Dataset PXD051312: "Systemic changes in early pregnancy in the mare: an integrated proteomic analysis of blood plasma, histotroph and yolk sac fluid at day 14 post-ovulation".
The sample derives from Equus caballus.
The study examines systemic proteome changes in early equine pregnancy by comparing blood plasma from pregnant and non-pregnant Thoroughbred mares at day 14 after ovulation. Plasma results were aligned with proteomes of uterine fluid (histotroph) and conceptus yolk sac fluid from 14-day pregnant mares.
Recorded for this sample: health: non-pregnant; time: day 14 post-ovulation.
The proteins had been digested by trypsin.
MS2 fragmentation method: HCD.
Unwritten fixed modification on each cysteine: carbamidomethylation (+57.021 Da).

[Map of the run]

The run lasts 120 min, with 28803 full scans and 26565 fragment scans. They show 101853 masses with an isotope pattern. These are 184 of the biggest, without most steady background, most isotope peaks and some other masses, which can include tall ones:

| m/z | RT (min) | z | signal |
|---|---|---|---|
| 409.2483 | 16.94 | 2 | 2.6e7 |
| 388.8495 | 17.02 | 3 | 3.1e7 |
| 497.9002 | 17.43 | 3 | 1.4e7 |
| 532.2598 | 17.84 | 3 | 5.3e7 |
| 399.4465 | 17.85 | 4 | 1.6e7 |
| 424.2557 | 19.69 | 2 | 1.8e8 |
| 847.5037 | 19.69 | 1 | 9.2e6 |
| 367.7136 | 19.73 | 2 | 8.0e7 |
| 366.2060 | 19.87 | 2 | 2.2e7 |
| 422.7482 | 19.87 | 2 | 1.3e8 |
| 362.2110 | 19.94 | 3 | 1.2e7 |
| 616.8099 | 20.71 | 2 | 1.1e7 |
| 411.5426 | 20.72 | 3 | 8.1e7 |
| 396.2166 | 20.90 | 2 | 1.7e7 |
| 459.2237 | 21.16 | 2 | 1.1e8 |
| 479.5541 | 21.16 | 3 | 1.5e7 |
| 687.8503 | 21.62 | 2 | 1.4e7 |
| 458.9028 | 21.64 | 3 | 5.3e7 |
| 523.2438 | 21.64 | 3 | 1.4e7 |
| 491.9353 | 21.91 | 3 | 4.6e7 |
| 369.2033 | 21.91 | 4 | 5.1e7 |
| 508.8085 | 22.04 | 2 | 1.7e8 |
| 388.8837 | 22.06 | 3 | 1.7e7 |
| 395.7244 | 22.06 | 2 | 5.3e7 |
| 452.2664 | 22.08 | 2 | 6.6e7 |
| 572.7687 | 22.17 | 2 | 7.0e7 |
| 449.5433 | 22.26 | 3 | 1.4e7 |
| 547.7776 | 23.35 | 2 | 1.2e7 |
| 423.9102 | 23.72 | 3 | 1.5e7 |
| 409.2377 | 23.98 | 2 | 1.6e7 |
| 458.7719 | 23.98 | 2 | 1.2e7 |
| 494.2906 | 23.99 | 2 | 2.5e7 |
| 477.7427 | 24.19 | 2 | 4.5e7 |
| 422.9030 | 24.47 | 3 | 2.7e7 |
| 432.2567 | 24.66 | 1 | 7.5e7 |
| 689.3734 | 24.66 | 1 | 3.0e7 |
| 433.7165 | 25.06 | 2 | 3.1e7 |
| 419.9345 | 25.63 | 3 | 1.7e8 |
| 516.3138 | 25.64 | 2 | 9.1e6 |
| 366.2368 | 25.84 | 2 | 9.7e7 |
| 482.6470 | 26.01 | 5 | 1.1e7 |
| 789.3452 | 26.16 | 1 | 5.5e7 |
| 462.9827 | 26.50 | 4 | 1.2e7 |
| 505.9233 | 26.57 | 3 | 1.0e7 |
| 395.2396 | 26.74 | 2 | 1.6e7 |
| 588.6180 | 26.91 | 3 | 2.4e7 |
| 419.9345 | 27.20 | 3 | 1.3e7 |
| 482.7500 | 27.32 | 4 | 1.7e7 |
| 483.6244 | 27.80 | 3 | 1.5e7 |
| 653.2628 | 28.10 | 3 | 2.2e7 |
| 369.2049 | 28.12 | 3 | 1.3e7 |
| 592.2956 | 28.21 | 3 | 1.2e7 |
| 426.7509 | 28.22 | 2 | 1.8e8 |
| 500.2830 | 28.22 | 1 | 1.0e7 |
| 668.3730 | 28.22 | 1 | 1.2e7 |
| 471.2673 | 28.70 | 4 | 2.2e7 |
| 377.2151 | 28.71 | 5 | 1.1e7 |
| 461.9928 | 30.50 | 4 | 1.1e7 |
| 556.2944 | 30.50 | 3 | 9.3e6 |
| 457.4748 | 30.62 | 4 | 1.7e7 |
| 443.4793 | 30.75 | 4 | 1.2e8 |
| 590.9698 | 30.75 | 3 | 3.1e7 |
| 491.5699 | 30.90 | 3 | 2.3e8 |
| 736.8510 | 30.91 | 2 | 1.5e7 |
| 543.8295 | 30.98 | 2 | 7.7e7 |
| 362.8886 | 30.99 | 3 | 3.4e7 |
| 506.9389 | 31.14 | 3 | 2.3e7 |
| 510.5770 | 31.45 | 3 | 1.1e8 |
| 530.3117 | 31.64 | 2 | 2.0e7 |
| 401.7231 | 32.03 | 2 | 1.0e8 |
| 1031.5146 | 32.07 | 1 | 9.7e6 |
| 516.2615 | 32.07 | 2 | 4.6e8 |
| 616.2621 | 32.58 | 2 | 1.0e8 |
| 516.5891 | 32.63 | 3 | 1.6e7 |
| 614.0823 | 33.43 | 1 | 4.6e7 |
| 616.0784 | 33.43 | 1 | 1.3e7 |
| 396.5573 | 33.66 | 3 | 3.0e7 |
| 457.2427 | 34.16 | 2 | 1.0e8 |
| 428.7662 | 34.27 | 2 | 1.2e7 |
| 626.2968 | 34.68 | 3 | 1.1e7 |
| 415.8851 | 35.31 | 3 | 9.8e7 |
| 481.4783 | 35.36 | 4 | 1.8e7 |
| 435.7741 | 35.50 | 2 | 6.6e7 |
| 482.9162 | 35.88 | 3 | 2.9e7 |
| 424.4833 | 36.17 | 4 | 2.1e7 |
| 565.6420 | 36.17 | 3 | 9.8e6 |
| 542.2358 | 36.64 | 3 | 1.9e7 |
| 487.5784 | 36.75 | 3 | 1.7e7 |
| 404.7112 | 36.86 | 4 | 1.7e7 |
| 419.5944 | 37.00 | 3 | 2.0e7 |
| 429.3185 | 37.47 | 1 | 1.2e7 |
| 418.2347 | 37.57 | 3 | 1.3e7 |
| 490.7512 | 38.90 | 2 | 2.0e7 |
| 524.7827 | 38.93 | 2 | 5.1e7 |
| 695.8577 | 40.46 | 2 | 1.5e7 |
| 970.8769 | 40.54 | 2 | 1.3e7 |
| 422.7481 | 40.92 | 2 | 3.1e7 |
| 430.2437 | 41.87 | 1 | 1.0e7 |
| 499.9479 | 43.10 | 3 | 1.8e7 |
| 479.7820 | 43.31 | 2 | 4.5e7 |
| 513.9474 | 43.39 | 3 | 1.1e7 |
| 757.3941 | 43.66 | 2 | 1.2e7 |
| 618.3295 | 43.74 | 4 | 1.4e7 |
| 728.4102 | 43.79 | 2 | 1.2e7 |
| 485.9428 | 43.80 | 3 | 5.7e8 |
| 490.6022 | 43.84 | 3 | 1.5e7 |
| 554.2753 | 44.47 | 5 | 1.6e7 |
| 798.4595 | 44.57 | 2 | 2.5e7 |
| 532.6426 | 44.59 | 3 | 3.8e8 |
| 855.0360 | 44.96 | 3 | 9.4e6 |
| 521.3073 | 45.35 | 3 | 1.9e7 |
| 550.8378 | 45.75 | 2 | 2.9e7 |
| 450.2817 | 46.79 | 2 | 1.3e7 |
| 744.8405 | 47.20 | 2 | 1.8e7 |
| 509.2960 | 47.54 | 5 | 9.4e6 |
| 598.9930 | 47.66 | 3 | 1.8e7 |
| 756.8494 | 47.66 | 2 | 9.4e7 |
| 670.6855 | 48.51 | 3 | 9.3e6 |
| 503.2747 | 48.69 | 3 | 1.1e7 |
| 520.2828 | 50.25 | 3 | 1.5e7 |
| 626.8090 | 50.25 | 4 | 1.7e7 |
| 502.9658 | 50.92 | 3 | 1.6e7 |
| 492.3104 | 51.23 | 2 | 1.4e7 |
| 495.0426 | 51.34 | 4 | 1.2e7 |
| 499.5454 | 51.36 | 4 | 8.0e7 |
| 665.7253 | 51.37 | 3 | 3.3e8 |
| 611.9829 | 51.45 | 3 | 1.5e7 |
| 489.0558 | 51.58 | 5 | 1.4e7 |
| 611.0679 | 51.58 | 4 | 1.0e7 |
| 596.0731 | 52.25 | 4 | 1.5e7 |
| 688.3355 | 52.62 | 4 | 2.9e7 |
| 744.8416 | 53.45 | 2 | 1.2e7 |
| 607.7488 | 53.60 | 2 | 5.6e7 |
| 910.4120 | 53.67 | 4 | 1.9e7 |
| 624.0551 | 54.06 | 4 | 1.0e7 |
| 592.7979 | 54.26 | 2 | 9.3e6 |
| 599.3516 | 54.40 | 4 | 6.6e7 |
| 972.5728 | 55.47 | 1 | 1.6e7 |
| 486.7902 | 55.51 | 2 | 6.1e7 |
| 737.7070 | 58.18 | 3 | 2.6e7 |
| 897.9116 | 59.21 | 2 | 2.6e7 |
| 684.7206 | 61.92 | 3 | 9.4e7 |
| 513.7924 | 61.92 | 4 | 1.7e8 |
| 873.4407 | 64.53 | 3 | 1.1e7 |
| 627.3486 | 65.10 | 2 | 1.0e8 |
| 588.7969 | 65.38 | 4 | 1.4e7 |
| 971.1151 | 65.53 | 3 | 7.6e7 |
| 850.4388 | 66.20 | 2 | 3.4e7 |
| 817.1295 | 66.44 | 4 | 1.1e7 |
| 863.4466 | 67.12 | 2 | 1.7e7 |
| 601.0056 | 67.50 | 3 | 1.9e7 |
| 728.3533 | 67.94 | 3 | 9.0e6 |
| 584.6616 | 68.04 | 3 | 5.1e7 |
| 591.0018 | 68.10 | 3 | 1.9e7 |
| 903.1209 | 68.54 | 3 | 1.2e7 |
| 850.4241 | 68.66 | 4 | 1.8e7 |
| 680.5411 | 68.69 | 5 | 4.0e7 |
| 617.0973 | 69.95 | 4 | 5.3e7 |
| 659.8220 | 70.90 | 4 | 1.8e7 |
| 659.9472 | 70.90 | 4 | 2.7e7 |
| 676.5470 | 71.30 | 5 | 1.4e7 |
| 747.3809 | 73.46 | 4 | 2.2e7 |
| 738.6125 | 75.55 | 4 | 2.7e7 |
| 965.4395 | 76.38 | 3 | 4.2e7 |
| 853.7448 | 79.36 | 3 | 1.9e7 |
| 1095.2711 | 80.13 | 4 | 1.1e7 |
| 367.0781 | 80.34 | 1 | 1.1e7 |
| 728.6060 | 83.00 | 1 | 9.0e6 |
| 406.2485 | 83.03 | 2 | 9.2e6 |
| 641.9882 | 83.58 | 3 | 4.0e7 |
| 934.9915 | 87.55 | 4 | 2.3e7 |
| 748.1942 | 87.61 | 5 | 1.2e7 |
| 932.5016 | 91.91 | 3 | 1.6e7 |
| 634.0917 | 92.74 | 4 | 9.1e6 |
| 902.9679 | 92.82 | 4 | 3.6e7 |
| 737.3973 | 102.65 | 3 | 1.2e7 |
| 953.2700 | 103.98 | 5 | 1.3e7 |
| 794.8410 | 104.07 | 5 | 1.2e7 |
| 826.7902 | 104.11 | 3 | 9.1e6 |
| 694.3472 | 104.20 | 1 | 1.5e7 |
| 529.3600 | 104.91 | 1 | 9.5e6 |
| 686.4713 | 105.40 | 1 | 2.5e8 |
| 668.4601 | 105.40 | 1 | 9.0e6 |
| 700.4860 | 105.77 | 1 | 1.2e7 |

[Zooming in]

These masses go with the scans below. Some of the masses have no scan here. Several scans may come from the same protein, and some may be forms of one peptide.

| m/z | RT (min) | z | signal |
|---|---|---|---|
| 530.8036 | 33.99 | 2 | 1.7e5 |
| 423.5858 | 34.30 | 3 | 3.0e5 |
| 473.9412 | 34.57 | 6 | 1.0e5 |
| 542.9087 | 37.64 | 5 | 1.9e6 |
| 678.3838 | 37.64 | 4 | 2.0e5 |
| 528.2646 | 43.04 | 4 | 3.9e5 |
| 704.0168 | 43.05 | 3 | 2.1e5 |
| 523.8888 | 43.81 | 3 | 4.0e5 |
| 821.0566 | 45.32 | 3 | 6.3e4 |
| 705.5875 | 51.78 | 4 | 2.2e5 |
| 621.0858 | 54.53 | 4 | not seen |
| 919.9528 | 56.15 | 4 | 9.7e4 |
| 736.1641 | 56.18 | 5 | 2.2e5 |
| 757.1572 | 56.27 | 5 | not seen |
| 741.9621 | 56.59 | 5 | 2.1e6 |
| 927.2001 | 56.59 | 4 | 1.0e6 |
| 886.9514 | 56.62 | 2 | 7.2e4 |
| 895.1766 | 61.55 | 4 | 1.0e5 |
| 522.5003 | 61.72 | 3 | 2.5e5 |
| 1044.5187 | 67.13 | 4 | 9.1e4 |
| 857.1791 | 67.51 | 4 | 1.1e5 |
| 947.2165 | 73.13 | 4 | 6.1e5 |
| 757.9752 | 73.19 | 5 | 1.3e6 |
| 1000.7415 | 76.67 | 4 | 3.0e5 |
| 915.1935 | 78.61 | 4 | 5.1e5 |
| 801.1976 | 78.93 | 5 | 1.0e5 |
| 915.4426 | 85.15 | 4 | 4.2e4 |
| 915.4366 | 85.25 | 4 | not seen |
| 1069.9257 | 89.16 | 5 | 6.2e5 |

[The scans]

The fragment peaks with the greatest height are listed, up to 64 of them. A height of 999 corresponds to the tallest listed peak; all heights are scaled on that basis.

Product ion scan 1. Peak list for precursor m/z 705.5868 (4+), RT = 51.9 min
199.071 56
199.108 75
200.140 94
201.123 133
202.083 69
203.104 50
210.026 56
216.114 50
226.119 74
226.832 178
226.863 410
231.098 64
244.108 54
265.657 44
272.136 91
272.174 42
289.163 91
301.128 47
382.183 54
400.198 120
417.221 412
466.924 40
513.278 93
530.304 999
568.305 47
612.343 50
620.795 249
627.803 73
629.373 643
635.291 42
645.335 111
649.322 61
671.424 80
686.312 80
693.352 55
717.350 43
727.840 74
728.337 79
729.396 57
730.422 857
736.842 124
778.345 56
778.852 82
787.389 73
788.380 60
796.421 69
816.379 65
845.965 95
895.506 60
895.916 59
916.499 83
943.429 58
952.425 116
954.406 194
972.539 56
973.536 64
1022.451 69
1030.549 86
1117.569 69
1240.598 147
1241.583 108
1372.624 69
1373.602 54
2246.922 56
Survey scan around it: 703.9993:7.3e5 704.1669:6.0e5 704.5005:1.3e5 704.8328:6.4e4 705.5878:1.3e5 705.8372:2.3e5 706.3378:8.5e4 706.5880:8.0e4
Ranked matches:
* SAKPYRVYCDMTTESGGWTVIQNR (0.99)
Peak labels: internal AK at 200.140 | internal TV at 201.123 | internal SGG at 202.083 | internal TT at 203.104 | internal GW-28 at 216.114 | internal TE at 231.098 | internal GW at 244.108 | y4^2+ at 265.657 | y2-17 at 272.136 | y2 at 289.163 | internal GGW at 301.128 | y3-17 at 400.198 | y3 at 417.221 | y4-17 at 513.278 | y4 at 530.304 | y5-17 at 612.343 | b10^2+ at 620.795 | y5 at 629.373 | b17^3+ at 635.291 | b11^2+ at 686.312 | b12-18^2+ at 727.840 | b12-17^2+ at 728.337 | y6 at 730.422 | b12^2+ at 736.842 | b13-18^2+ at 778.345 | b13-17^2+ at 778.852 | y7 at 916.499 | b17-18^2+ at 943.429 | b17^2+ at 952.425 | y8 at 973.536 | y9 at 1030.549 | y10 at 1117.569 | b10 at 1240.598

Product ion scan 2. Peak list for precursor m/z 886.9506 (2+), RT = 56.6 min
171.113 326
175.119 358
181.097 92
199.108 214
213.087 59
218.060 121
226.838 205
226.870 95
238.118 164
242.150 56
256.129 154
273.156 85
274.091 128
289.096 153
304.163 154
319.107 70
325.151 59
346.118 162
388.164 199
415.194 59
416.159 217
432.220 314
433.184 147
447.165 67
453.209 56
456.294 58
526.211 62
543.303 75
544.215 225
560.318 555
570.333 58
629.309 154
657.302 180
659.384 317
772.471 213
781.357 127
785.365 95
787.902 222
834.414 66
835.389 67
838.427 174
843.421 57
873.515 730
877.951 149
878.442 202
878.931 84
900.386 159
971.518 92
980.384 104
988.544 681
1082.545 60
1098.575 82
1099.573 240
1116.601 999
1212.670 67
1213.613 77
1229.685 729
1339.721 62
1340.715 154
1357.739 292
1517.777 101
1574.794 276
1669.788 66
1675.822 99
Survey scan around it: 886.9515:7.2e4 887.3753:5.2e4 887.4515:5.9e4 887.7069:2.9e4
Ranked matches:
* PTGCQLQDTLVKQER (0.99)
Peak labels: a2 at 171.113 | y1 at 175.119 | b2-18 at 181.097 | b2 at 199.108 | internal GC at 218.060 | b3-18 at 238.118 | internal QL at 242.150 | b3 at 256.129 | internal CQ at 289.096 | y2 at 304.163 | internal TGC at 319.107 | internal GCQ at 346.118 | a4 at 388.164 | y3-17 at 415.194 | b4 at 416.159 | y3 at 432.220 | internal TGCQ at 447.165 | b5-18 at 526.211 | b5 at 544.215 | y4 at 560.318 | a6 at 629.309 | b6 at 657.302 | y5 at 659.384 | y6 at 772.471 | b7 at 785.365 | y13^2+ at 787.902 | y14^2+ at 838.427 | y7 at 873.515 | prec-18^2+ at 877.951 | prec-17^2+ at 878.442 | b8 at 900.386 | y8-17 at 971.518 | y8 at 988.544 | y9-17 at 1099.573 | y9 at 1116.601 | y10 at 1229.685 | y11-18 at 1339.721 | y11-17 at 1340.715 | y11 at 1357.739 | y12 at 1517.777 | y13 at 1574.794

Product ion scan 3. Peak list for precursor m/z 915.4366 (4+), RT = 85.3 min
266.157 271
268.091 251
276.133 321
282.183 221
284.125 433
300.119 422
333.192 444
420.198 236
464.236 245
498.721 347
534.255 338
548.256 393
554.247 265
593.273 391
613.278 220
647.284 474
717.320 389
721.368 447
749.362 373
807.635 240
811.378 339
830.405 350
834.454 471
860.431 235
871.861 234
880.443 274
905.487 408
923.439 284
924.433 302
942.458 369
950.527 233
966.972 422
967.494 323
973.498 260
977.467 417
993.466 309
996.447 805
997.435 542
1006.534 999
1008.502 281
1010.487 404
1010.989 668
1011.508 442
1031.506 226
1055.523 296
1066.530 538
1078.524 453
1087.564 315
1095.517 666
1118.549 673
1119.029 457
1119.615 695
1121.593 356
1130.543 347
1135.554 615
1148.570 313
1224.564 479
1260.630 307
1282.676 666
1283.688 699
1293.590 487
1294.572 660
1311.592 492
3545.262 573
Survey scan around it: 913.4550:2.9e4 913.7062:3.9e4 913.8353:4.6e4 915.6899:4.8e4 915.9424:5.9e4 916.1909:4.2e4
Ranked matches:
* N[+0.9840]SVNELSHNVESISQSSSSNFQYITALKEMWK (0.65)
* NSVNELSHN[+0.9840]VESISQSSSSNFQYITALKEMWK (0.10)
* NSVN[+0.9840]ELSHNVESISQSSSSNFQYITALKEMWK (0.10)
Peak labels under the best match: internal FQ at 276.133 | b3-18 at 284.125 | y2 at 333.192 | y3 at 464.236 | b9^2+ at 498.721 | b10^2+ at 548.256 | y4 at 593.273 | b12-18^2+ at 647.284 | y5 at 721.368 | b15-18^2+ at 811.378 | y6 at 834.454 | y7 at 905.487 | y16^2+ at 966.972 | b9 at 996.447 | y8 at 1006.534 | y17^2+ at 1010.487 | y17^2+ isotope at 1010.989 | b10 at 1095.517 | y9 at 1119.615 | b11 at 1224.564 | y10 at 1282.676 | y10 isotope at 1283.688 | b12-18 at 1293.590 | b12-17 at 1294.572 | b12 at 1311.592

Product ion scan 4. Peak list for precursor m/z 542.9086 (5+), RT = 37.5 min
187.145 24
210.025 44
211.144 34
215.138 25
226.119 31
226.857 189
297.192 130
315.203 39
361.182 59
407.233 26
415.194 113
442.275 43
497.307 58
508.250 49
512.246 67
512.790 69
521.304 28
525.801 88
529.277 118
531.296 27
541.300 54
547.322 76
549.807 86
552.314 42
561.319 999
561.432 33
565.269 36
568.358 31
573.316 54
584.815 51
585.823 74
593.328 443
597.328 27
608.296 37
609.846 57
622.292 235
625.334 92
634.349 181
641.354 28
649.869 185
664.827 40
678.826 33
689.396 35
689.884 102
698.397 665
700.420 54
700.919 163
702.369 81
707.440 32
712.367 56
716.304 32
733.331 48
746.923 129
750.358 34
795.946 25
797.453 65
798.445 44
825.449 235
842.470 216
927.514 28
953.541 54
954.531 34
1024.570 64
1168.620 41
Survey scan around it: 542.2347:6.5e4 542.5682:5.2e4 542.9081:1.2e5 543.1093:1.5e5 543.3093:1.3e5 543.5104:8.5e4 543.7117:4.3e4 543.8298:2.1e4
Ranked matches:
* REEPLSLKPAPPPISGPGYRPRPAK (0.99)
Peak labels: internal PL at 211.144 | y3-18 at 297.192 | y3 at 315.203 | b3 at 415.194 | b4 at 512.246 | y9-17^2+ at 512.790 | y9^2+ at 521.304 | b9^2+ at 525.801 | y10-17^2+ at 541.300 | y10^2+ at 549.807 | b10-18^2+ at 552.314 | b10^2+ at 561.319 | y5 at 568.358 | y11-17^2+ at 584.815 | y11^2+ at 593.328 | b11^2+ at 609.846 | b5 at 625.334 | y12-17^2+ at 641.354 | y12^2+ at 649.869 | y13-18^2+ at 689.396 | y13-17^2+ at 689.884 | y13^2+ at 698.397 | b6 at 712.367 | y14^2+ at 746.923 | a7 at 797.453 | b15-17^2+ at 798.445 | b7 at 825.449 | y8-17 at 927.514 | b8 at 953.541 | y9-17 at 1024.570 | y11-17 at 1168.620

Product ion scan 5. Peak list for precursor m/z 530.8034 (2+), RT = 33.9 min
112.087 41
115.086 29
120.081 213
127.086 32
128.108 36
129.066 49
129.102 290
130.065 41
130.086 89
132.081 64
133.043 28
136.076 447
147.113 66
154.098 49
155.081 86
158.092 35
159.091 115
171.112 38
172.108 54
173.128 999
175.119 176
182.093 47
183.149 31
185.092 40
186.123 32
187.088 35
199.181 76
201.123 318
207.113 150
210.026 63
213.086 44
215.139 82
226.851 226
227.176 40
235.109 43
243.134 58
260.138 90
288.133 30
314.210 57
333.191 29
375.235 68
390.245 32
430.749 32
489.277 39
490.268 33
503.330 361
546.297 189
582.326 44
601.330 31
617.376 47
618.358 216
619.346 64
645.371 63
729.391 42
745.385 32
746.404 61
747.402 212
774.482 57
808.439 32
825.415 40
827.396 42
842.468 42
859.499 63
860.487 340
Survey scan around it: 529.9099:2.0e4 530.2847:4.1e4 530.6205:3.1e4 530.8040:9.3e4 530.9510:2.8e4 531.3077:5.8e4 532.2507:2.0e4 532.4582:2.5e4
Ranked matches:
* SILEN[+0.9840]LRSK (0.99)
Peak labels: imm(R-17) at 112.087 | y1-18 at 129.102 | y1-17 at 130.086 | y1 at 147.113 | a2 at 173.128 | internal IL-28 at 199.181 | b2 at 201.123 | internal LE-28 at 215.139 | internal IL at 227.176 | internal LE at 243.134 | b3 at 314.210 | y3 at 390.245 | y7^2+ at 430.749 | y4 at 503.330 | y5-17 at 601.330 | y5 at 618.358 | y6-18 at 729.391 | y6 at 747.402 | y7-18 at 842.468 | y7 at 860.487

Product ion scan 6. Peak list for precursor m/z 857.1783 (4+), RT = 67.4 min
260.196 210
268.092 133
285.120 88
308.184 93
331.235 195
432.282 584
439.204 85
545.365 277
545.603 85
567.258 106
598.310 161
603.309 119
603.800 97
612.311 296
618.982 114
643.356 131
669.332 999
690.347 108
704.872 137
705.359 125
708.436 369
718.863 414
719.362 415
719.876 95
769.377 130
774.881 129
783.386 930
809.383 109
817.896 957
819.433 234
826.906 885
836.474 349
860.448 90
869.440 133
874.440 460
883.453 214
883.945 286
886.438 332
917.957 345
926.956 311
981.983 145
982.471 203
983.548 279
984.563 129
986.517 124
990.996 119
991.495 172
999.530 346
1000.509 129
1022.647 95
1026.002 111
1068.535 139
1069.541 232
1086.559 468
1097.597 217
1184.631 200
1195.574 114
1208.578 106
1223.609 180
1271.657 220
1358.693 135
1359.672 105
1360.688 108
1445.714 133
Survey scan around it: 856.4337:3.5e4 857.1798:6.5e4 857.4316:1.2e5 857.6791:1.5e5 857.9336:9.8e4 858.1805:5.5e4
Ranked matches:
* SVRNSVNELSHNVESISQSSSSNFQYITALK (0.99)
Peak labels: y2 at 260.196 | y3 at 331.235 | y4 at 432.282 | y5 at 545.365 | b11-18^2+ at 603.309 | b11-17^2+ at 603.800 | b11^2+ at 612.311 | b6 at 643.356 | b12^2+ at 669.332 | y6 at 708.436 | b13^2+ at 718.863 | b13^2+ isotope at 719.362 | b14-17^2+ at 774.881 | b14^2+ at 783.386 | b15-18^2+ at 817.896 | b15^2+ at 826.906 | y7 at 836.474 | b16-18^2+ at 874.440 | b16^2+ at 883.453 | b8 at 886.438 | b17-18^2+ at 917.957 | b17^2+ at 926.956 | b18-18^2+ at 981.983 | b18-17^2+ at 982.471 | y8 at 983.548 | b18^2+ at 990.996 | b18^2+ isotope at 991.495 | b9 at 999.530 | b19-17^2+ at 1026.002 | b10-18 at 1068.535 | b10-17 at 1069.541 | b10 at 1086.559 | y9 at 1097.597 | y10 at 1184.631 | b11 at 1223.609 | y11 at 1271.657 | y12 at 1358.693 | y13 at 1445.714

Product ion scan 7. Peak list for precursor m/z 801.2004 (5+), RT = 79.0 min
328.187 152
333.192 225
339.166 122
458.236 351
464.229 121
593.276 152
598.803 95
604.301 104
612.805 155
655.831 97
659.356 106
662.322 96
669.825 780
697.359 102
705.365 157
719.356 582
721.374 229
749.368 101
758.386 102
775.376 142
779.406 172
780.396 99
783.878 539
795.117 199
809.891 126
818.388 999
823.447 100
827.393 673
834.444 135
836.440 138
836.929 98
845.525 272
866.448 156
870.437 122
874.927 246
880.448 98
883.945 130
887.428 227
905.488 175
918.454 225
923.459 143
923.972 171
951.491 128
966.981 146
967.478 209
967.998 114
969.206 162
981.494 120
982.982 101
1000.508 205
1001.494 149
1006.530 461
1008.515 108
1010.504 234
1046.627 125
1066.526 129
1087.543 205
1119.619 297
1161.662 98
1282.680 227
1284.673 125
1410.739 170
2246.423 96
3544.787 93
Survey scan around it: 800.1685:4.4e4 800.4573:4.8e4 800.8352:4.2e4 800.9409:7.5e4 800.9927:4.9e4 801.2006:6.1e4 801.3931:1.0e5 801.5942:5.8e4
Ranked matches:
* SVRN[+0.9840]SVNELSHNVESISQSSSSNFQYITALKEMWK as its M+1 isotope (0.75)
* SVRNSVN[+0.9840]ELSHNVESISQSSSSNFQYITALKEMWK as its M+1 isotope (0.15)
Peak labels under the best match: y2 at 333.192 | b4 at 458.236 | y3 at 464.229 | y4 at 593.276 | b11^2+ at 612.805 | b12^2+ at 669.825 | y11-17^2+ at 697.359 | b13^2+ at 719.356 | y5 at 721.374 | b7 at 758.386 | b14-17^2+ at 775.376 | y12^2+ at 779.406 | b14^2+ at 783.878 | b15-18^2+ at 818.388 | b15^2+ at 827.393 | y6 at 834.444 | y13^2+ at 836.440 | b16-18^2+ at 874.927 | b16^2+ at 883.945 | b8 at 887.428 | y7 at 905.488 | b17-18^2+ at 918.454 | y15^2+ at 923.459 | y16^2+ at 966.981 | y16^2+ isotope at 967.478 | b18-17^2+ at 982.982 | b9 at 1000.508 | y17-18^2+ at 1001.494 | y8 at 1006.530 | y17^2+ at 1010.504 | b10 at 1087.543 | y9 at 1119.619 | y10 at 1282.680 | y11 at 1410.739

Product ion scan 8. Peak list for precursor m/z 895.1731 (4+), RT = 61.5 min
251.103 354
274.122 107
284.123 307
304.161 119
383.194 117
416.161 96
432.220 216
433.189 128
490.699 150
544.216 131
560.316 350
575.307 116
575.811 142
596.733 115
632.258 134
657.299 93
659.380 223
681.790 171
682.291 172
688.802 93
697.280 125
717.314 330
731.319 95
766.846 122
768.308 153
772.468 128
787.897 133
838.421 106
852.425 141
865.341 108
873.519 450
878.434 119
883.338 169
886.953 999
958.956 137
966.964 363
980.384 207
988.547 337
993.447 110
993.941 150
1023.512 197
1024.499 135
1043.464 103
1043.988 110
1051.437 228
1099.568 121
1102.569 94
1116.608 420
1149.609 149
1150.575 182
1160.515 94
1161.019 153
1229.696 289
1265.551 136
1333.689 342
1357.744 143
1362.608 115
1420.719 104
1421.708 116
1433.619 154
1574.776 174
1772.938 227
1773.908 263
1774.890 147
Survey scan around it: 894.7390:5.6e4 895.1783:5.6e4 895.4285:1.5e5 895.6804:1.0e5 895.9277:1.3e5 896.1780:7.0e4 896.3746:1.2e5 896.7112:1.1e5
Against scan 2, the neutral mass is about 1804.78 Da heavier. The peaks in common include that scan's y7, y8, y9, y10, y11, y13, y13^2+ and y14^2+.
Ranked matches:
* APDAGGCVHADPDLGVLCPTGCQLQDTLVKQER (0.99)
Peak labels: internal LC at 274.122 | b3 at 284.123 | y2 at 304.161 | internal PDLG at 383.194 | internal CPTG at 416.161 | y3 at 432.220 | b9^2+ at 433.189 | internal PTGCQ at 544.216 | y4 at 560.316 | b13^2+ at 632.258 | internal PTGCQL at 657.299 | y5 at 659.380 | b14^2+ at 688.802 | b15^2+ at 717.314 | b16^2+ at 766.846 | y6 at 772.468 | y13^2+ at 787.897 | y14^2+ at 838.421 | y7 at 873.519 | y15-17^2+ at 878.434 | y15^2+ at 886.953 | y16^2+ at 966.964 | y8 at 988.547 | b20-18^2+ at 993.447 | b20-18^2+ isotope at 993.941 | y17^2+ at 1023.512 | b11 at 1051.437 | y9-17 at 1099.568 | y9 at 1116.608 | y10 at 1229.696 | y11 at 1357.744 | b15 at 1433.619 | y13 at 1574.776

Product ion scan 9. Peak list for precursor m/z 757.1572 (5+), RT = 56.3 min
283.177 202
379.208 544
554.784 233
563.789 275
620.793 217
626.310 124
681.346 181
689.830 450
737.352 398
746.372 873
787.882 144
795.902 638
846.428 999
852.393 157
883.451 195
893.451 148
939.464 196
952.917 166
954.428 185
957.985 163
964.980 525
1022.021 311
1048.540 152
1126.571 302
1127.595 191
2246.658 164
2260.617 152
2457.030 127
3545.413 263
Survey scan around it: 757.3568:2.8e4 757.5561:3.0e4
Ranked matches:
* SAKPYRVYCDMTTESGGWTVIQNRQDGSVDFGR as its M+1 isotope (0.90)
Peak labels: y3 at 379.208 | b10^2+ at 620.793 | y12^2+ at 689.830 | y7 at 737.352 | y13^2+ at 746.372 | y14^2+ at 795.902 | y15^2+ at 846.428 | y8 at 852.393 | y16^2+ at 939.464

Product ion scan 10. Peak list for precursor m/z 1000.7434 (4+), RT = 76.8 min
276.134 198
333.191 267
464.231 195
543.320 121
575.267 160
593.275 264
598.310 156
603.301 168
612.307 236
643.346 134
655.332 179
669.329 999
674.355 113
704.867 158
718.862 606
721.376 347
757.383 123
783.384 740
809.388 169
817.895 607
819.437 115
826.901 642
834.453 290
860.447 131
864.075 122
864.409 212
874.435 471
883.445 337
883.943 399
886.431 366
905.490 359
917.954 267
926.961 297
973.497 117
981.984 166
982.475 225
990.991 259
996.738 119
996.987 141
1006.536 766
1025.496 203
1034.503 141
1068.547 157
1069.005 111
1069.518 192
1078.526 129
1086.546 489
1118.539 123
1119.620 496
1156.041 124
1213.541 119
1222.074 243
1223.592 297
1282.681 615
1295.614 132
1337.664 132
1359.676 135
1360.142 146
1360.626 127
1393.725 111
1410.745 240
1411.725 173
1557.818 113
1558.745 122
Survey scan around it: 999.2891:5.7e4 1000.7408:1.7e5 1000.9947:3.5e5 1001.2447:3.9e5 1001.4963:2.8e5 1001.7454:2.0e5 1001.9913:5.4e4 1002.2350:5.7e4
Relative to scan 6, the neutral mass is about 574.26 Da heavier. Recurring here: scan 6's b11^2+, b12^2+, b13^2+, b14^2+, b15^2+, b16^2+, b17^2+ and b18^2+. Moved by the same mass: that scan's y2 to 834.453 (y6 here), y3 to 905.490 (y7 here), y4 to 1006.536 (y8 here), y5 to 1119.620 (y9 here), y6 to 1282.681 (y10 here).
Ranked matches:
* SVRNSVNELSHNVESISQSSSSNFQYITALKEMWK (0.99)
Peak labels: internal FQ at 276.134 | y2 at 333.191 | y3 at 464.231 | y4-18 at 575.267 | y4 at 593.275 | b11-18^2+ at 603.301 | b11^2+ at 612.307 | b6 at 643.346 | b12^2+ at 669.329 | b13^2+ at 718.862 | y5 at 721.376 | b7 at 757.383 | b14^2+ at 783.384 | b15-18^2+ at 817.895 | b15^2+ at 826.901 | y6 at 834.453 | b24^3+ at 864.075 | b24^3+ isotope at 864.409 | b16-18^2+ at 874.435 | b16^2+ at 883.445 | b16^2+ isotope at 883.943 | b8 at 886.431 | y7 at 905.490 | b17-18^2+ at 917.954 | b17^2+ at 926.961 | b18-18^2+ at 981.984 | b18-17^2+ at 982.475 | b18^2+ at 990.991 | y8 at 1006.536 | b19-18^2+ at 1025.496 | b19^2+ at 1034.503 | b10-18 at 1068.547 | b20-18^2+ at 1069.005 | b10-17 at 1069.518 | b10 at 1086.546 | y9 at 1119.620 | b22-18^2+ at 1156.041 | b23^2+ at 1222.074 | b11 at 1223.592 | y10 at 1282.681 | b24^2+ at 1295.614 | b12 at 1337.664 | y11-17 at 1393.725 | y11 at 1410.745 | y12 at 1557.818

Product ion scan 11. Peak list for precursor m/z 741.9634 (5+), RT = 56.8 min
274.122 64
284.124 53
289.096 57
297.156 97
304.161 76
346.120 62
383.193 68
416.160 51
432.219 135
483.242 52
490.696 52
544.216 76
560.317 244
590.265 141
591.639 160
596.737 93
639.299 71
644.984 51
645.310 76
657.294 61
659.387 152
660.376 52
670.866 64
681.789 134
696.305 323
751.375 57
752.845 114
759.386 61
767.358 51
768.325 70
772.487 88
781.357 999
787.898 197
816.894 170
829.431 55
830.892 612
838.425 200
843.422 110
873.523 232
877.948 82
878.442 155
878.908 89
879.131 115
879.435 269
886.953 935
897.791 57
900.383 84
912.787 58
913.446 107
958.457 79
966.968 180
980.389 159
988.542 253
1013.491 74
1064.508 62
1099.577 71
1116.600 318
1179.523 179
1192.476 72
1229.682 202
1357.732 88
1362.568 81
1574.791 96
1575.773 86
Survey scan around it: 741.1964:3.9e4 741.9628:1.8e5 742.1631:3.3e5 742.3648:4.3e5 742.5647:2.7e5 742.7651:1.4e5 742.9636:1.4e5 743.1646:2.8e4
Relative to scan 8, this peptide measures about 128.12 Da heavier. Shared peaks include that scan's y9, y10, y11, y13, y13^2+, y14^2+, y15^2+ and y16^2+. Shifted by that mass, divided by the ion's charge: scan 8's b13^2+ to 696.305 (b14^2+ here), b14^2+ to 752.845 (b15^2+ here), b15^2+ to 781.357 (b16^2+ here), b16^2+ to 830.892 (b17^2+ here).
Ranked matches:
* KAPDAGGCVHADPDLGVLCPTGCQLQDTLVKQER (0.99)
Peak labels: internal LC at 274.122 | internal APD at 284.124 | internal CQ at 289.096 | y2 at 304.161 | internal GCQ at 346.120 | internal PDLG at 383.193 | internal CPTG at 416.160 | y3 at 432.219 | internal PTGCQ at 544.216 | y4 at 560.317 | b12^2+ at 590.265 | y15^3+ at 591.639 | y16^3+ at 644.984 | b19^3+ at 645.310 | y5 at 659.387 | y11-17^2+ at 670.866 | b14^2+ at 696.305 | b15^2+ at 752.845 | y12^2+ at 759.386 | b16^2+ at 781.357 | y13^2+ at 787.898 | y14-18^2+ at 829.431 | b17^2+ at 830.892 | y14^2+ at 838.425 | y7 at 873.523 | y15-18^2+ at 877.948 | b18-18^2+ at 878.442 | b18-17^2+ at 878.908 | y15^2+ at 886.953 | b19-18^2+ at 958.457 | y16^2+ at 966.968 | y8 at 988.542 | b11 at 1064.508 | y9-17 at 1099.577 | y9 at 1116.600 | b12 at 1179.523 | y10 at 1229.682 | y11 at 1357.732 | y13 at 1574.791

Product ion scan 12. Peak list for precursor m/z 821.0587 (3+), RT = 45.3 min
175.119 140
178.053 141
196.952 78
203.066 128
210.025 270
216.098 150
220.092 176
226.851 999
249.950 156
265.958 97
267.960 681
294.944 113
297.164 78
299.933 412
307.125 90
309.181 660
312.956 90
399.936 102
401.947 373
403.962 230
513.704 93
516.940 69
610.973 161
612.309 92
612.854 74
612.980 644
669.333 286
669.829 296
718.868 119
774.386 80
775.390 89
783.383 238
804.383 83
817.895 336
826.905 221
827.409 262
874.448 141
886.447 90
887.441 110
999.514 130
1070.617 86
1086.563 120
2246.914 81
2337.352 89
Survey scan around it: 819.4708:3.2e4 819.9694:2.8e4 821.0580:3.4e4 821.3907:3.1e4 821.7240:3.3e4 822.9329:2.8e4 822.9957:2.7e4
Relative to scan 6, this peptide measures about 964.53 Da lighter. Shared peaks include scan 6's b8, b9, b10, b11^2+, b12^2+, b13^2+, b14^2+ and b15^2+. Moved by the same mass: that scan's y11 to 307.125 (y3 here).
Ranked matches:
* SVRNSVNELSHNVESISQSSSSN (0.90)
Peak labels: y2-17 at 203.066 | y2 at 220.092 | y3 at 307.125 | b11^2+ at 612.309 | b12^2+ at 669.333 | b12^2+ isotope at 669.829 | b13^2+ at 718.868 | b14-18^2+ at 774.386 | b14^2+ at 783.383 | b15-18^2+ at 817.895 | b15^2+ at 826.905 | b15^2+ isotope at 827.409 | b16-18^2+ at 874.448 | b8 at 886.447 | b9 at 999.514 | b10 at 1086.563

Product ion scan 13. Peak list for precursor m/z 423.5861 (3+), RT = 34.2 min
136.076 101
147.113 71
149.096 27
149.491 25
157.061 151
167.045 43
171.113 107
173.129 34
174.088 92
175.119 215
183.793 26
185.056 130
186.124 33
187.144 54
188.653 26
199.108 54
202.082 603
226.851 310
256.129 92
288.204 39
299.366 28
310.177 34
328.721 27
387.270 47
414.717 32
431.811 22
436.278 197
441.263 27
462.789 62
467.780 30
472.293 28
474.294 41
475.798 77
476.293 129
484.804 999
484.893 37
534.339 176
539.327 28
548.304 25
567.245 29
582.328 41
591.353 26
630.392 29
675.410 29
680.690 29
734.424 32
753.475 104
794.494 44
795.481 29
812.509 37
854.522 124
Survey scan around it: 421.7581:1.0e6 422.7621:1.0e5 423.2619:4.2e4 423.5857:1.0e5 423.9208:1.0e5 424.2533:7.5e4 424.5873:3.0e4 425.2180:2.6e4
Ranked matches:
* SNVPTNIRVLR (0.99)
Peak labels: internal PT-28 at 171.113 | a2 at 174.088 | y1 at 175.119 | b2-17 at 185.056 | internal PT at 199.108 | b2 at 202.082 | y2 at 288.204 | y3 at 387.270 | y7^2+ at 436.278 | y8-18^2+ at 475.798 | y8-17^2+ at 476.293 | y8^2+ at 484.804 | y9^2+ at 534.339 | y6-17 at 753.475 | y7-17 at 854.522

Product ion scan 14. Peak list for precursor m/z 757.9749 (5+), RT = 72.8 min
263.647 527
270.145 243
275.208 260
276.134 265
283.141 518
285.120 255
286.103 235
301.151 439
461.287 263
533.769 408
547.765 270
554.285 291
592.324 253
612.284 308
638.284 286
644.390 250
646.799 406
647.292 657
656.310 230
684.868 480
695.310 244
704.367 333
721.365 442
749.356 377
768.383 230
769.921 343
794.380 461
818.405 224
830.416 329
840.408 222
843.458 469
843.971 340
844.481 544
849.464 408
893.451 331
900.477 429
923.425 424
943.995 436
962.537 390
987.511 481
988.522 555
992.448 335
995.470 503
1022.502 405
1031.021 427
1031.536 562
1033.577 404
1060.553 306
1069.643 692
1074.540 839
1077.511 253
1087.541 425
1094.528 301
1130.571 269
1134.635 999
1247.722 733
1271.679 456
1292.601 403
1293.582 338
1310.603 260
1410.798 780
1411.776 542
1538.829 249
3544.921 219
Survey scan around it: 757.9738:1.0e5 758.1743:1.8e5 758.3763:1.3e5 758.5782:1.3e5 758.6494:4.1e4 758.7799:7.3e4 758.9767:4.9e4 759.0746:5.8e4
Ranked matches:
* NSVNELSHNVESISQSSSSNFQYITALKEMWKK (0.98)
Peak labels: y2 at 275.208 | internal FQ at 276.134 | b3-18 at 283.141 | b3 at 301.151 | y3 at 461.287 | b10^2+ at 547.765 | y4 at 592.324 | b11^2+ at 612.284 | b12-18^2+ at 646.799 | b12-17^2+ at 647.292 | y5 at 721.365 | y12^2+ at 769.921 | y13^2+ at 843.458 | y6 at 849.464 | y14^2+ at 900.477 | y15^2+ at 943.995 | y7 at 962.537 | y16^2+ at 987.511 | b9 at 995.470 | b28^3+ at 1022.502 | y17^2+ at 1031.021 | y8 at 1033.577 | y18^2+ at 1074.540 | b10-17 at 1077.511 | b10 at 1094.528 | y9 at 1134.635 | y10 at 1247.722 | b12-18 at 1292.601 | b12-17 at 1293.582 | b12 at 1310.603 | y11 at 1410.798 | y12 at 1538.829

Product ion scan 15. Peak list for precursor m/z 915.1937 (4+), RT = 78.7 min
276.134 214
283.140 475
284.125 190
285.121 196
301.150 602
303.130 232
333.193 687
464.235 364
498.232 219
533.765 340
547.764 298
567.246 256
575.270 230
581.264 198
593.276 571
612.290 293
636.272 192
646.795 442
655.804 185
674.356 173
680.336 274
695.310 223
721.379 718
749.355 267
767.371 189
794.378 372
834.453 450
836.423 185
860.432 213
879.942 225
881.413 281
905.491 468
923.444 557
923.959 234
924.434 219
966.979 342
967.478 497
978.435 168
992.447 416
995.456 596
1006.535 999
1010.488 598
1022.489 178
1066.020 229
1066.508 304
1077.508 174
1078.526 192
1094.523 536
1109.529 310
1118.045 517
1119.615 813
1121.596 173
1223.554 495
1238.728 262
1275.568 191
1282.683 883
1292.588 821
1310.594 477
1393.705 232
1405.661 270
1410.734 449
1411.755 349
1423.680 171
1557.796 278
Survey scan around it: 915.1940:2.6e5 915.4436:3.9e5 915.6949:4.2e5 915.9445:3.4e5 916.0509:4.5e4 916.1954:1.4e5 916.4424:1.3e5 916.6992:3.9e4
Relative to scan 14, this peptide measures about 128.09 Da lighter. Recurring here: that scan's b3, b9, b10, b10^2+, b11^2+, b12 and b28^3+. Shifted by that mass: scan 14's y3 to 333.193 (y2 here), y4 to 464.235 (y3 here), y5 to 593.276 (y4 here), y6 to 721.379 (y5 here), y7 to 834.453 (y6 here).
Ranked matches:
* NSVNELSHNVESISQSSSSNFQYITALKEMWK (0.98)
Peak labels: internal FQ at 276.134 | b3-18 at 283.140 | b3-17 at 284.125 | internal SQS-18 at 285.121 | b3 at 301.150 | internal SQS at 303.130 | y2 at 333.193 | y3 at 464.235 | b9^2+ at 498.232 | b10^2+ at 547.764 | y4-18 at 575.270 | y4 at 593.276 | b11^2+ at 612.290 | b12-18^2+ at 646.795 | b12^2+ at 655.804 | y5 at 721.379 | y6 at 834.453 | y13^2+ at 836.423 | y14^2+ at 879.942 | b8 at 881.413 | y7 at 905.491 | y16^2+ at 966.979 | y16^2+ isotope at 967.478 | b9-17 at 978.435 | b9 at 995.456 | y8 at 1006.535 | y17^2+ at 1010.488 | b28^3+ at 1022.489 | y18-17^2+ at 1066.020 | b10-17 at 1077.508 | b10 at 1094.523 | y19-17^2+ at 1109.529 | y19^2+ at 1118.045 | y9 at 1119.615 | b11 at 1223.554 | y10 at 1282.683 | b12-18 at 1292.588 | b12 at 1310.594 | y11-17 at 1393.705 | b13-18 at 1405.661 | y11 at 1410.734 | b13 at 1423.680 | y12 at 1557.796

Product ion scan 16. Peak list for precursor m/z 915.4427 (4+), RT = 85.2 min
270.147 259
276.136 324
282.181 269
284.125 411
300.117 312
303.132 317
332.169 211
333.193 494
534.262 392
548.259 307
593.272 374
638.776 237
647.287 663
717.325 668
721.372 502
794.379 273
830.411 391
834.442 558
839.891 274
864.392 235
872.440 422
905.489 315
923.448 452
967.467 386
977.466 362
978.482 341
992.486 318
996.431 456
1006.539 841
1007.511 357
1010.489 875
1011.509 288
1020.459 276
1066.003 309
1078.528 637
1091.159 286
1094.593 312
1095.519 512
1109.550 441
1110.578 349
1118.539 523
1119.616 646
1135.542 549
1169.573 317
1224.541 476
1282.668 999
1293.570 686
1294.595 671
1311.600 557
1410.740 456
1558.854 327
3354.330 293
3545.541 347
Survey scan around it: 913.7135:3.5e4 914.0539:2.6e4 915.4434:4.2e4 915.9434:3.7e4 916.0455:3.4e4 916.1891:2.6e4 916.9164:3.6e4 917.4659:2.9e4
Relative to scan 15, this peptide measures about 1.00 Da heavier. The peaks in common include scan 15's y5, y6, y7, y8, y9, y10, y11 and y17^2+. Shifted by that mass, divided by the ion's charge: that scan's b9 to 996.431, b10 to 1095.519, b10^2+ to 548.259, b11 to 1224.541, b12 to 1311.600.
Ranked matches:
* N[+0.9840]SVNELSHNVESISQSSSSNFQYITALKEMWK (0.75)
* NSVNELSHN[+0.9840]VESISQSSSSNFQYITALKEMWK (0.05)
* NSVN[+0.9840]ELSHNVESISQSSSSNFQYITALKEMWK (0.05)
Peak labels under the best match: internal FQ at 276.136 | b3-18 at 284.125 | y2 at 333.193 | b10^2+ at 548.259 | y4 at 593.272 | b12-18^2+ at 647.287 | y5 at 721.372 | y6 at 834.442 | b8-18 at 864.392 | y7 at 905.489 | y15^2+ at 923.448 | b9 at 996.431 | y8 at 1006.539 | y17^2+ at 1010.489 | y18-17^2+ at 1066.003 | b10 at 1095.519 | y9 at 1119.616 | b11 at 1224.541 | y10 at 1282.668 | b12-18 at 1293.570 | b12 at 1311.600 | y11 at 1410.740

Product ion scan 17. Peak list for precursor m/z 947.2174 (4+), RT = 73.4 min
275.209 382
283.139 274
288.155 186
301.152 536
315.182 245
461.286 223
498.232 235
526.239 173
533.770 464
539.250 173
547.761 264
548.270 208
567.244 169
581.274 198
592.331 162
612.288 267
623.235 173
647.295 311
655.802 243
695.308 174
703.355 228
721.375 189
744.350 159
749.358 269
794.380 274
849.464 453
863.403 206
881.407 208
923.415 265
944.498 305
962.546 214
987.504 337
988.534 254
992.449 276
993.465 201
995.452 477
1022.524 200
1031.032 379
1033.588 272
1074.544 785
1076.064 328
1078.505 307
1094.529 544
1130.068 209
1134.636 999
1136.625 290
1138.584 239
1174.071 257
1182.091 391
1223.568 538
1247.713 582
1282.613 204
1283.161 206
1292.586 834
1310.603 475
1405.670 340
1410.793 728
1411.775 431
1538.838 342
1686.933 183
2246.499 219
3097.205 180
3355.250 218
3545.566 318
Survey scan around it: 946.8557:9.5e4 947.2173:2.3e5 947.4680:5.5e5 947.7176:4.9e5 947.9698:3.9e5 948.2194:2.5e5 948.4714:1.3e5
Same neutral mass as scan 14, at another charge. The peaks in common include that scan's y8, y9, y10, y11, y12, y16^2+, y17^2+ and y18^2+.
Ranked matches:
* NSVNELSHNVESISQSSSSNFQYITALKEMWKK (0.99)
Peak labels: y2 at 275.209 | b3-18 at 283.139 | y4-17^2+ at 288.155 | b3 at 301.152 | internal WK at 315.182 | y3 at 461.286 | b9^2+ at 498.232 | b10-17^2+ at 539.250 | b10^2+ at 547.761 | y4 at 592.331 | b11^2+ at 612.288 | b12-17^2+ at 647.295 | b12^2+ at 655.802 | y5-18 at 703.355 | y5 at 721.375 | b7 at 744.350 | y6 at 849.464 | b16^2+ at 863.403 | b8 at 881.407 | y7 at 962.546 | y16^2+ at 987.504 | b9 at 995.452 | y17-17^2+ at 1022.524 | y17^2+ at 1031.032 | y8 at 1033.588 | y18^2+ at 1074.544 | b10 at 1094.529 | y19-17^2+ at 1130.068 | y9 at 1134.636 | y19^2+ at 1138.584 | y20^2+ at 1182.091 | b11 at 1223.568 | y10 at 1247.713 | b12-18 at 1292.586 | b12 at 1310.603 | b13-18 at 1405.670 | y11 at 1410.793 | y12 at 1538.838

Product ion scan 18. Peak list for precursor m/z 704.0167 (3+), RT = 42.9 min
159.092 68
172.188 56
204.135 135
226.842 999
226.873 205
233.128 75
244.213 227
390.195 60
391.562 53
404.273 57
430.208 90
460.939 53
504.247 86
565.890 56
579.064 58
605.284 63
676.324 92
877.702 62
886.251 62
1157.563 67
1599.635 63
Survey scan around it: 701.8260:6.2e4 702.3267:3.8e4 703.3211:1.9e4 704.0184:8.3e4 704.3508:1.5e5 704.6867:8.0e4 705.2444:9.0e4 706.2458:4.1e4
Ranked matches:
* KWDPYKQGFGNIATNADGK (0.90)
Peak labels: imm(W) at 159.092 | y2 at 204.135 | y4 at 390.195 | b3 at 430.208 | y5 at 504.247 | y6 at 605.284 | y7 at 676.324

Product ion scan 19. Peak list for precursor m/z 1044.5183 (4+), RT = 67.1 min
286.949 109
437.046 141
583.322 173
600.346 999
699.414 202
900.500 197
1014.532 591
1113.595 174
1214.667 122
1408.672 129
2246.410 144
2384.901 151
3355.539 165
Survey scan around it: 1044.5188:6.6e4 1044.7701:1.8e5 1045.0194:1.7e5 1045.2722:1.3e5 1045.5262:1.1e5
Ranked matches:
* QLKDNENVVGEYSSELEKHQLYIDETVNSNVPTNIR (0.60)
Peak labels: y5-17 at 583.322 | y5 at 600.346 | y6 at 699.414 | y8 at 900.500 | y9 at 1014.532 | y10 at 1113.595 | y11 at 1214.667

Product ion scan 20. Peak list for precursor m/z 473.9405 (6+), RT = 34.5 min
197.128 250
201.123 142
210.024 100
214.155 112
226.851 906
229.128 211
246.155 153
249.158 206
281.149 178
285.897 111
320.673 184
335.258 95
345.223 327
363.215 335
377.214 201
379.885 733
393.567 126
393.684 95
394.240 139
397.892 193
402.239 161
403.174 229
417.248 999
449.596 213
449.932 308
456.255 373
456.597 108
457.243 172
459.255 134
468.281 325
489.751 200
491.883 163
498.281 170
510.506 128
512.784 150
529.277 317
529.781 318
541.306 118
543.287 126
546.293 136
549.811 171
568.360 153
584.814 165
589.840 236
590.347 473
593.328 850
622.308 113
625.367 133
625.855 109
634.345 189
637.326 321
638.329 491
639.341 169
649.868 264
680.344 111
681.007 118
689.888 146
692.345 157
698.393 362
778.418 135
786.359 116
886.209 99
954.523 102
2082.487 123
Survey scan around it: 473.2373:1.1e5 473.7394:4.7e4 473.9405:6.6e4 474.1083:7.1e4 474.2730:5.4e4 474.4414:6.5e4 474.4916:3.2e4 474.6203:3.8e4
Relative to scan 4, the neutral mass is about 128.09 Da heavier. The peaks in common include that scan's y5, y10^2+, y11^2+, y12^2+ and y13^2+. Shifted by that mass, divided by the ion's charge: that scan's b3 to 543.287 (b4 here), b9^2+ to 589.840 (b10^2+ here), b10^2+ to 625.367 (b11^2+ here).
Ranked matches:
* KREEPLSLKPAPPPISGPGYRPRPAK (0.90)
Peak labels: y2-17 at 201.123 | b5^2+ at 320.673 | b6^2+ at 377.214 | b10^3+ at 393.567 | internal KPAP at 394.240 | b11^3+ at 417.248 | b12^3+ at 449.596 | b12^3+ isotope at 449.932 | y14^3+ at 498.281 | y9-17^2+ at 512.784 | b4 at 543.287 | y10^2+ at 549.811 | y5 at 568.360 | y11-17^2+ at 584.814 | b10^2+ at 589.840 | y11^2+ at 593.328 | b11^2+ at 625.367 | y12^2+ at 649.868 | y13-17^2+ at 689.888 | y13^2+ at 698.393

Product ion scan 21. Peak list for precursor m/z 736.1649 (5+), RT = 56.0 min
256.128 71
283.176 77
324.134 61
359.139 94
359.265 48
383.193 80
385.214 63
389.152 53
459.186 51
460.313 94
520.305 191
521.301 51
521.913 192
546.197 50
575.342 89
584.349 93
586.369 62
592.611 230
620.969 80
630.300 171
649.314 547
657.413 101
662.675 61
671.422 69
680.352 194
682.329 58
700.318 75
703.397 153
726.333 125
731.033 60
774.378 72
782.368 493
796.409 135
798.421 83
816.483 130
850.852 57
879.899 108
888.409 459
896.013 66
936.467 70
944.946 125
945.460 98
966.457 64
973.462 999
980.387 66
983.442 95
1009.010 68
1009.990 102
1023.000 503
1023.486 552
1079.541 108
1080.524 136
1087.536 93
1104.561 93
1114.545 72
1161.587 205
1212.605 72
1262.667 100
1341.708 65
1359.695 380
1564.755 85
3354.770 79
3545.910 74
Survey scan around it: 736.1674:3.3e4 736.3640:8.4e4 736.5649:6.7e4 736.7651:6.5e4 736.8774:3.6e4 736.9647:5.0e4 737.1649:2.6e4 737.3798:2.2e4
Ranked matches:
* VERKAPDAGGCVHADPDLGVLCPTGCQLQDTLVK (0.99)
Peak labels: internal PTG at 256.128 | internal CPT at 359.139 | y3 at 359.265 | internal PDLG at 383.193 | b3 at 385.214 | y4 at 460.313 | b15^3+ at 521.913 | y5 at 575.342 | b5 at 584.349 | b17^3+ at 592.611 | b18^3+ at 630.300 | b19^3+ at 649.314 | y12^2+ at 680.352 | b20^3+ at 682.329 | y6 at 703.397 | b15^2+ at 782.368 | y7 at 816.483 | b17-17^2+ at 879.899 | b17^2+ at 888.409 | b18^2+ at 944.946 | b19^2+ at 973.462 | y18^2+ at 1009.010 | b20^2+ at 1023.000 | b21^2+ at 1079.541 | y9-17 at 1087.536 | y9 at 1104.561 | y10 at 1161.587 | y12-18 at 1341.708 | y12 at 1359.695

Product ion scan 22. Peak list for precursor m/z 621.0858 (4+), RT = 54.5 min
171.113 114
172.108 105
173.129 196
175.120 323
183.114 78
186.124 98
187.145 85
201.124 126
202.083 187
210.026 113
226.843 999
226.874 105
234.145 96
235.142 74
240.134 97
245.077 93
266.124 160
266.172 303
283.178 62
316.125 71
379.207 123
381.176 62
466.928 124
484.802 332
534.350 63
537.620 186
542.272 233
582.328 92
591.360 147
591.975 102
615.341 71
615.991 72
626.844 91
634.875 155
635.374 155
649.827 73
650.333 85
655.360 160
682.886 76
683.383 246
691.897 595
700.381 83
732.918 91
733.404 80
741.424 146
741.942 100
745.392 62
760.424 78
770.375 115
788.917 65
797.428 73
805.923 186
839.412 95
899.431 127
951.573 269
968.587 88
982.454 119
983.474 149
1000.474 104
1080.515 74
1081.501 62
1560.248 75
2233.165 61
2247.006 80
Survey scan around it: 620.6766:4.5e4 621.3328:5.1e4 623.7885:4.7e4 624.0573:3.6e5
Ranked matches:
* HQLYIDETVNSNVPTNIRVLR (0.99)
Peak labels: y1 at 175.120 | b2 at 266.124 | internal NSN at 316.125 | b3 at 379.207 | y8^2+ at 484.802 | b4 at 542.272 | y10^2+ at 591.360 | y11^2+ at 634.875 | y11^2+ isotope at 635.374 | b5 at 655.360 | y12-18^2+ at 682.886 | y12-17^2+ at 683.383 | y12^2+ at 691.897 | y13-17^2+ at 732.918 | y13^2+ at 741.424 | b6 at 770.375 | b7 at 899.431 | y8-17 at 951.573 | y8 at 968.587 | b8-18 at 982.454 | b8 at 1000.474

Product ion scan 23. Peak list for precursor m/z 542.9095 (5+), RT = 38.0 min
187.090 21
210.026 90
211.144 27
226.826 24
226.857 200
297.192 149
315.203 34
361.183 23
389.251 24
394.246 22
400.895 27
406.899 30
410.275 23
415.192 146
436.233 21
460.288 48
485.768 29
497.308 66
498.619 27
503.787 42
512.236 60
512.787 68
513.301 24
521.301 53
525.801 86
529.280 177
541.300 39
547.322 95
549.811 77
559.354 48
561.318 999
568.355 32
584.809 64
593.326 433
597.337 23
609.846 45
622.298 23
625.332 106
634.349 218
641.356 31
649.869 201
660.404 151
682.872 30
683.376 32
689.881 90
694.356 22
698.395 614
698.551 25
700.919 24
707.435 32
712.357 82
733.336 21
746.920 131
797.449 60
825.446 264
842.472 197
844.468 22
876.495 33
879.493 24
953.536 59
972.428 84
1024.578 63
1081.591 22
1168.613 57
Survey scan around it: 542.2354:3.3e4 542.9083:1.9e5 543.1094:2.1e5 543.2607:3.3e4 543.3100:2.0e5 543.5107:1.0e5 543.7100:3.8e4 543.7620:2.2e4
Same precursor as scan 4. Recurring here: scan 4's y3, y5, y9^2+, y10^2+, y11^2+, y12^2+, y13^2+ and y14^2+.
Ranked matches:
* REEPLSLKPAPPPISGPGYRPRPAK (0.99)
Peak labels: internal PL at 211.144 | y3-18 at 297.192 | y3 at 315.203 | internal KPAP at 394.246 | b11^3+ at 406.899 | internal LKPA at 410.275 | b3 at 415.192 | y9-17^2+ at 512.787 | y9^2+ at 521.301 | b9^2+ at 525.801 | y10-17^2+ at 541.300 | y10^2+ at 549.811 | b10^2+ at 561.318 | y5 at 568.355 | y11-17^2+ at 584.809 | y11^2+ at 593.326 | a5 at 597.337 | b11^2+ at 609.846 | b5 at 625.332 | y12-17^2+ at 641.356 | y12^2+ at 649.869 | y13-17^2+ at 689.881 | b6-18 at 694.356 | y13^2+ at 698.395 | y6-17 at 707.435 | b6 at 712.357 | y14^2+ at 746.920 | a7 at 797.449 | b7 at 825.446 | y17^2+ at 879.493 | b8 at 953.536 | y10-17 at 1081.591 | y11-17 at 1168.613

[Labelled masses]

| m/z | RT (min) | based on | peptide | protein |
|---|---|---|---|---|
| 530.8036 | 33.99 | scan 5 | SILEN[+0.9840]LRSK | FGB |
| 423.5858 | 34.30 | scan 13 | SNVPTNIRVLR | FGB |
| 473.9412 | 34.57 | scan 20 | KREEPLSLKPAPPPISGPGYRPRPAK | FGB |
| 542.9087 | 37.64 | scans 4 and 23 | REEPLSLKPAPPPISGPGYRPRPAK | FGB |
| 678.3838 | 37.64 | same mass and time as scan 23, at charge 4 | REEPLSLKPAPPPISGPGYRPRPAK | FGB |
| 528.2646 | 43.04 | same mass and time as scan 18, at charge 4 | KWDPYKQGFGNIATNADGK | FGB |
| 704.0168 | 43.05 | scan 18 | KWDPYKQGFGNIATNADGK | FGB |
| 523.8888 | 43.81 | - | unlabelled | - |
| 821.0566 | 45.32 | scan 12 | SVRNSVNELSHNVESISQSSSSN | FGB |
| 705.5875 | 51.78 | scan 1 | SAKPYRVYCDMTTESGGWTVIQNR | FGB |
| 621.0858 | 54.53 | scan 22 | HQLYIDETVNSNVPTNIRVLR | FGB |
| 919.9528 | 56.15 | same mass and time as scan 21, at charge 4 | VERKAPDAGGCVHADPDLGVLCPTGCQLQDTLVK | FGB |
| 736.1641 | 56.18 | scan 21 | VERKAPDAGGCVHADPDLGVLCPTGCQLQDTLVK | FGB |
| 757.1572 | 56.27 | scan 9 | SAKPYRVYCDMTTESGGWTVIQNRQDGSVDFGR as its M+1 isotope | FGB |
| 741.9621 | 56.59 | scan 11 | KAPDAGGCVHADPDLGVLCPTGCQLQDTLVKQER | FGB |
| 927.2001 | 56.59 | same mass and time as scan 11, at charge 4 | KAPDAGGCVHADPDLGVLCPTGCQLQDTLVKQER | FGB |
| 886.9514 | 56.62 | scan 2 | PTGCQLQDTLVKQER | FGB |
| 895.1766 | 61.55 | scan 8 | APDAGGCVHADPDLGVLCPTGCQLQDTLVKQER | FGB |
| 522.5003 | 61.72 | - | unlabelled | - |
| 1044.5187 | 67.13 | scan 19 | QLKDNENVVGEYSSELEKHQLYIDETVNSNVPTNIR (uncertain) | FGB, if the peptide is right |
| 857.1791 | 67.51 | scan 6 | SVRNSVNELSHNVESISQSSSSNFQYITALK | FGB |
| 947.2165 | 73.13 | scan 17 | NSVNELSHNVESISQSSSSNFQYITALKEMWKK | FGB |
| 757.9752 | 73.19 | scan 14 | NSVNELSHNVESISQSSSSNFQYITALKEMWKK | FGB |
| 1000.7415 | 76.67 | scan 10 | SVRNSVNELSHNVESISQSSSSNFQYITALKEMWK | FGB |
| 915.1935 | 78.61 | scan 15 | NSVNELSHNVESISQSSSSNFQYITALKEMWK | FGB |
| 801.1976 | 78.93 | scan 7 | SVRN[+0.9840]SVNELSHNVESISQSSSSNFQYITALKEMWK as its M+1 isotope (uncertain) | FGB |
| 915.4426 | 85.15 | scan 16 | N[+0.9840]SVNELSHNVESISQSSSSNFQYITALKEMWK (site uncertain) | FGB |
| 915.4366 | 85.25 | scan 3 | N[+0.9840]SVNELSHNVESISQSSSSNFQYITALKEMWK (site uncertain) | FGB |
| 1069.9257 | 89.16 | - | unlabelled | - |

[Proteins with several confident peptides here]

- Scans 1, 2, 3, 4, 5, 6, 7, 8, 9, 10, 11, 12, 13, 14, 15, 16, 17, 18, 20, 21, 22 and 23: 17 peptides of Fibrinogen beta chain (FGB, F6PH38). These scans cover residues 56-81, 89-161, 183-212 and 266-317 of its 495 residues. Scan 19 may belong here too.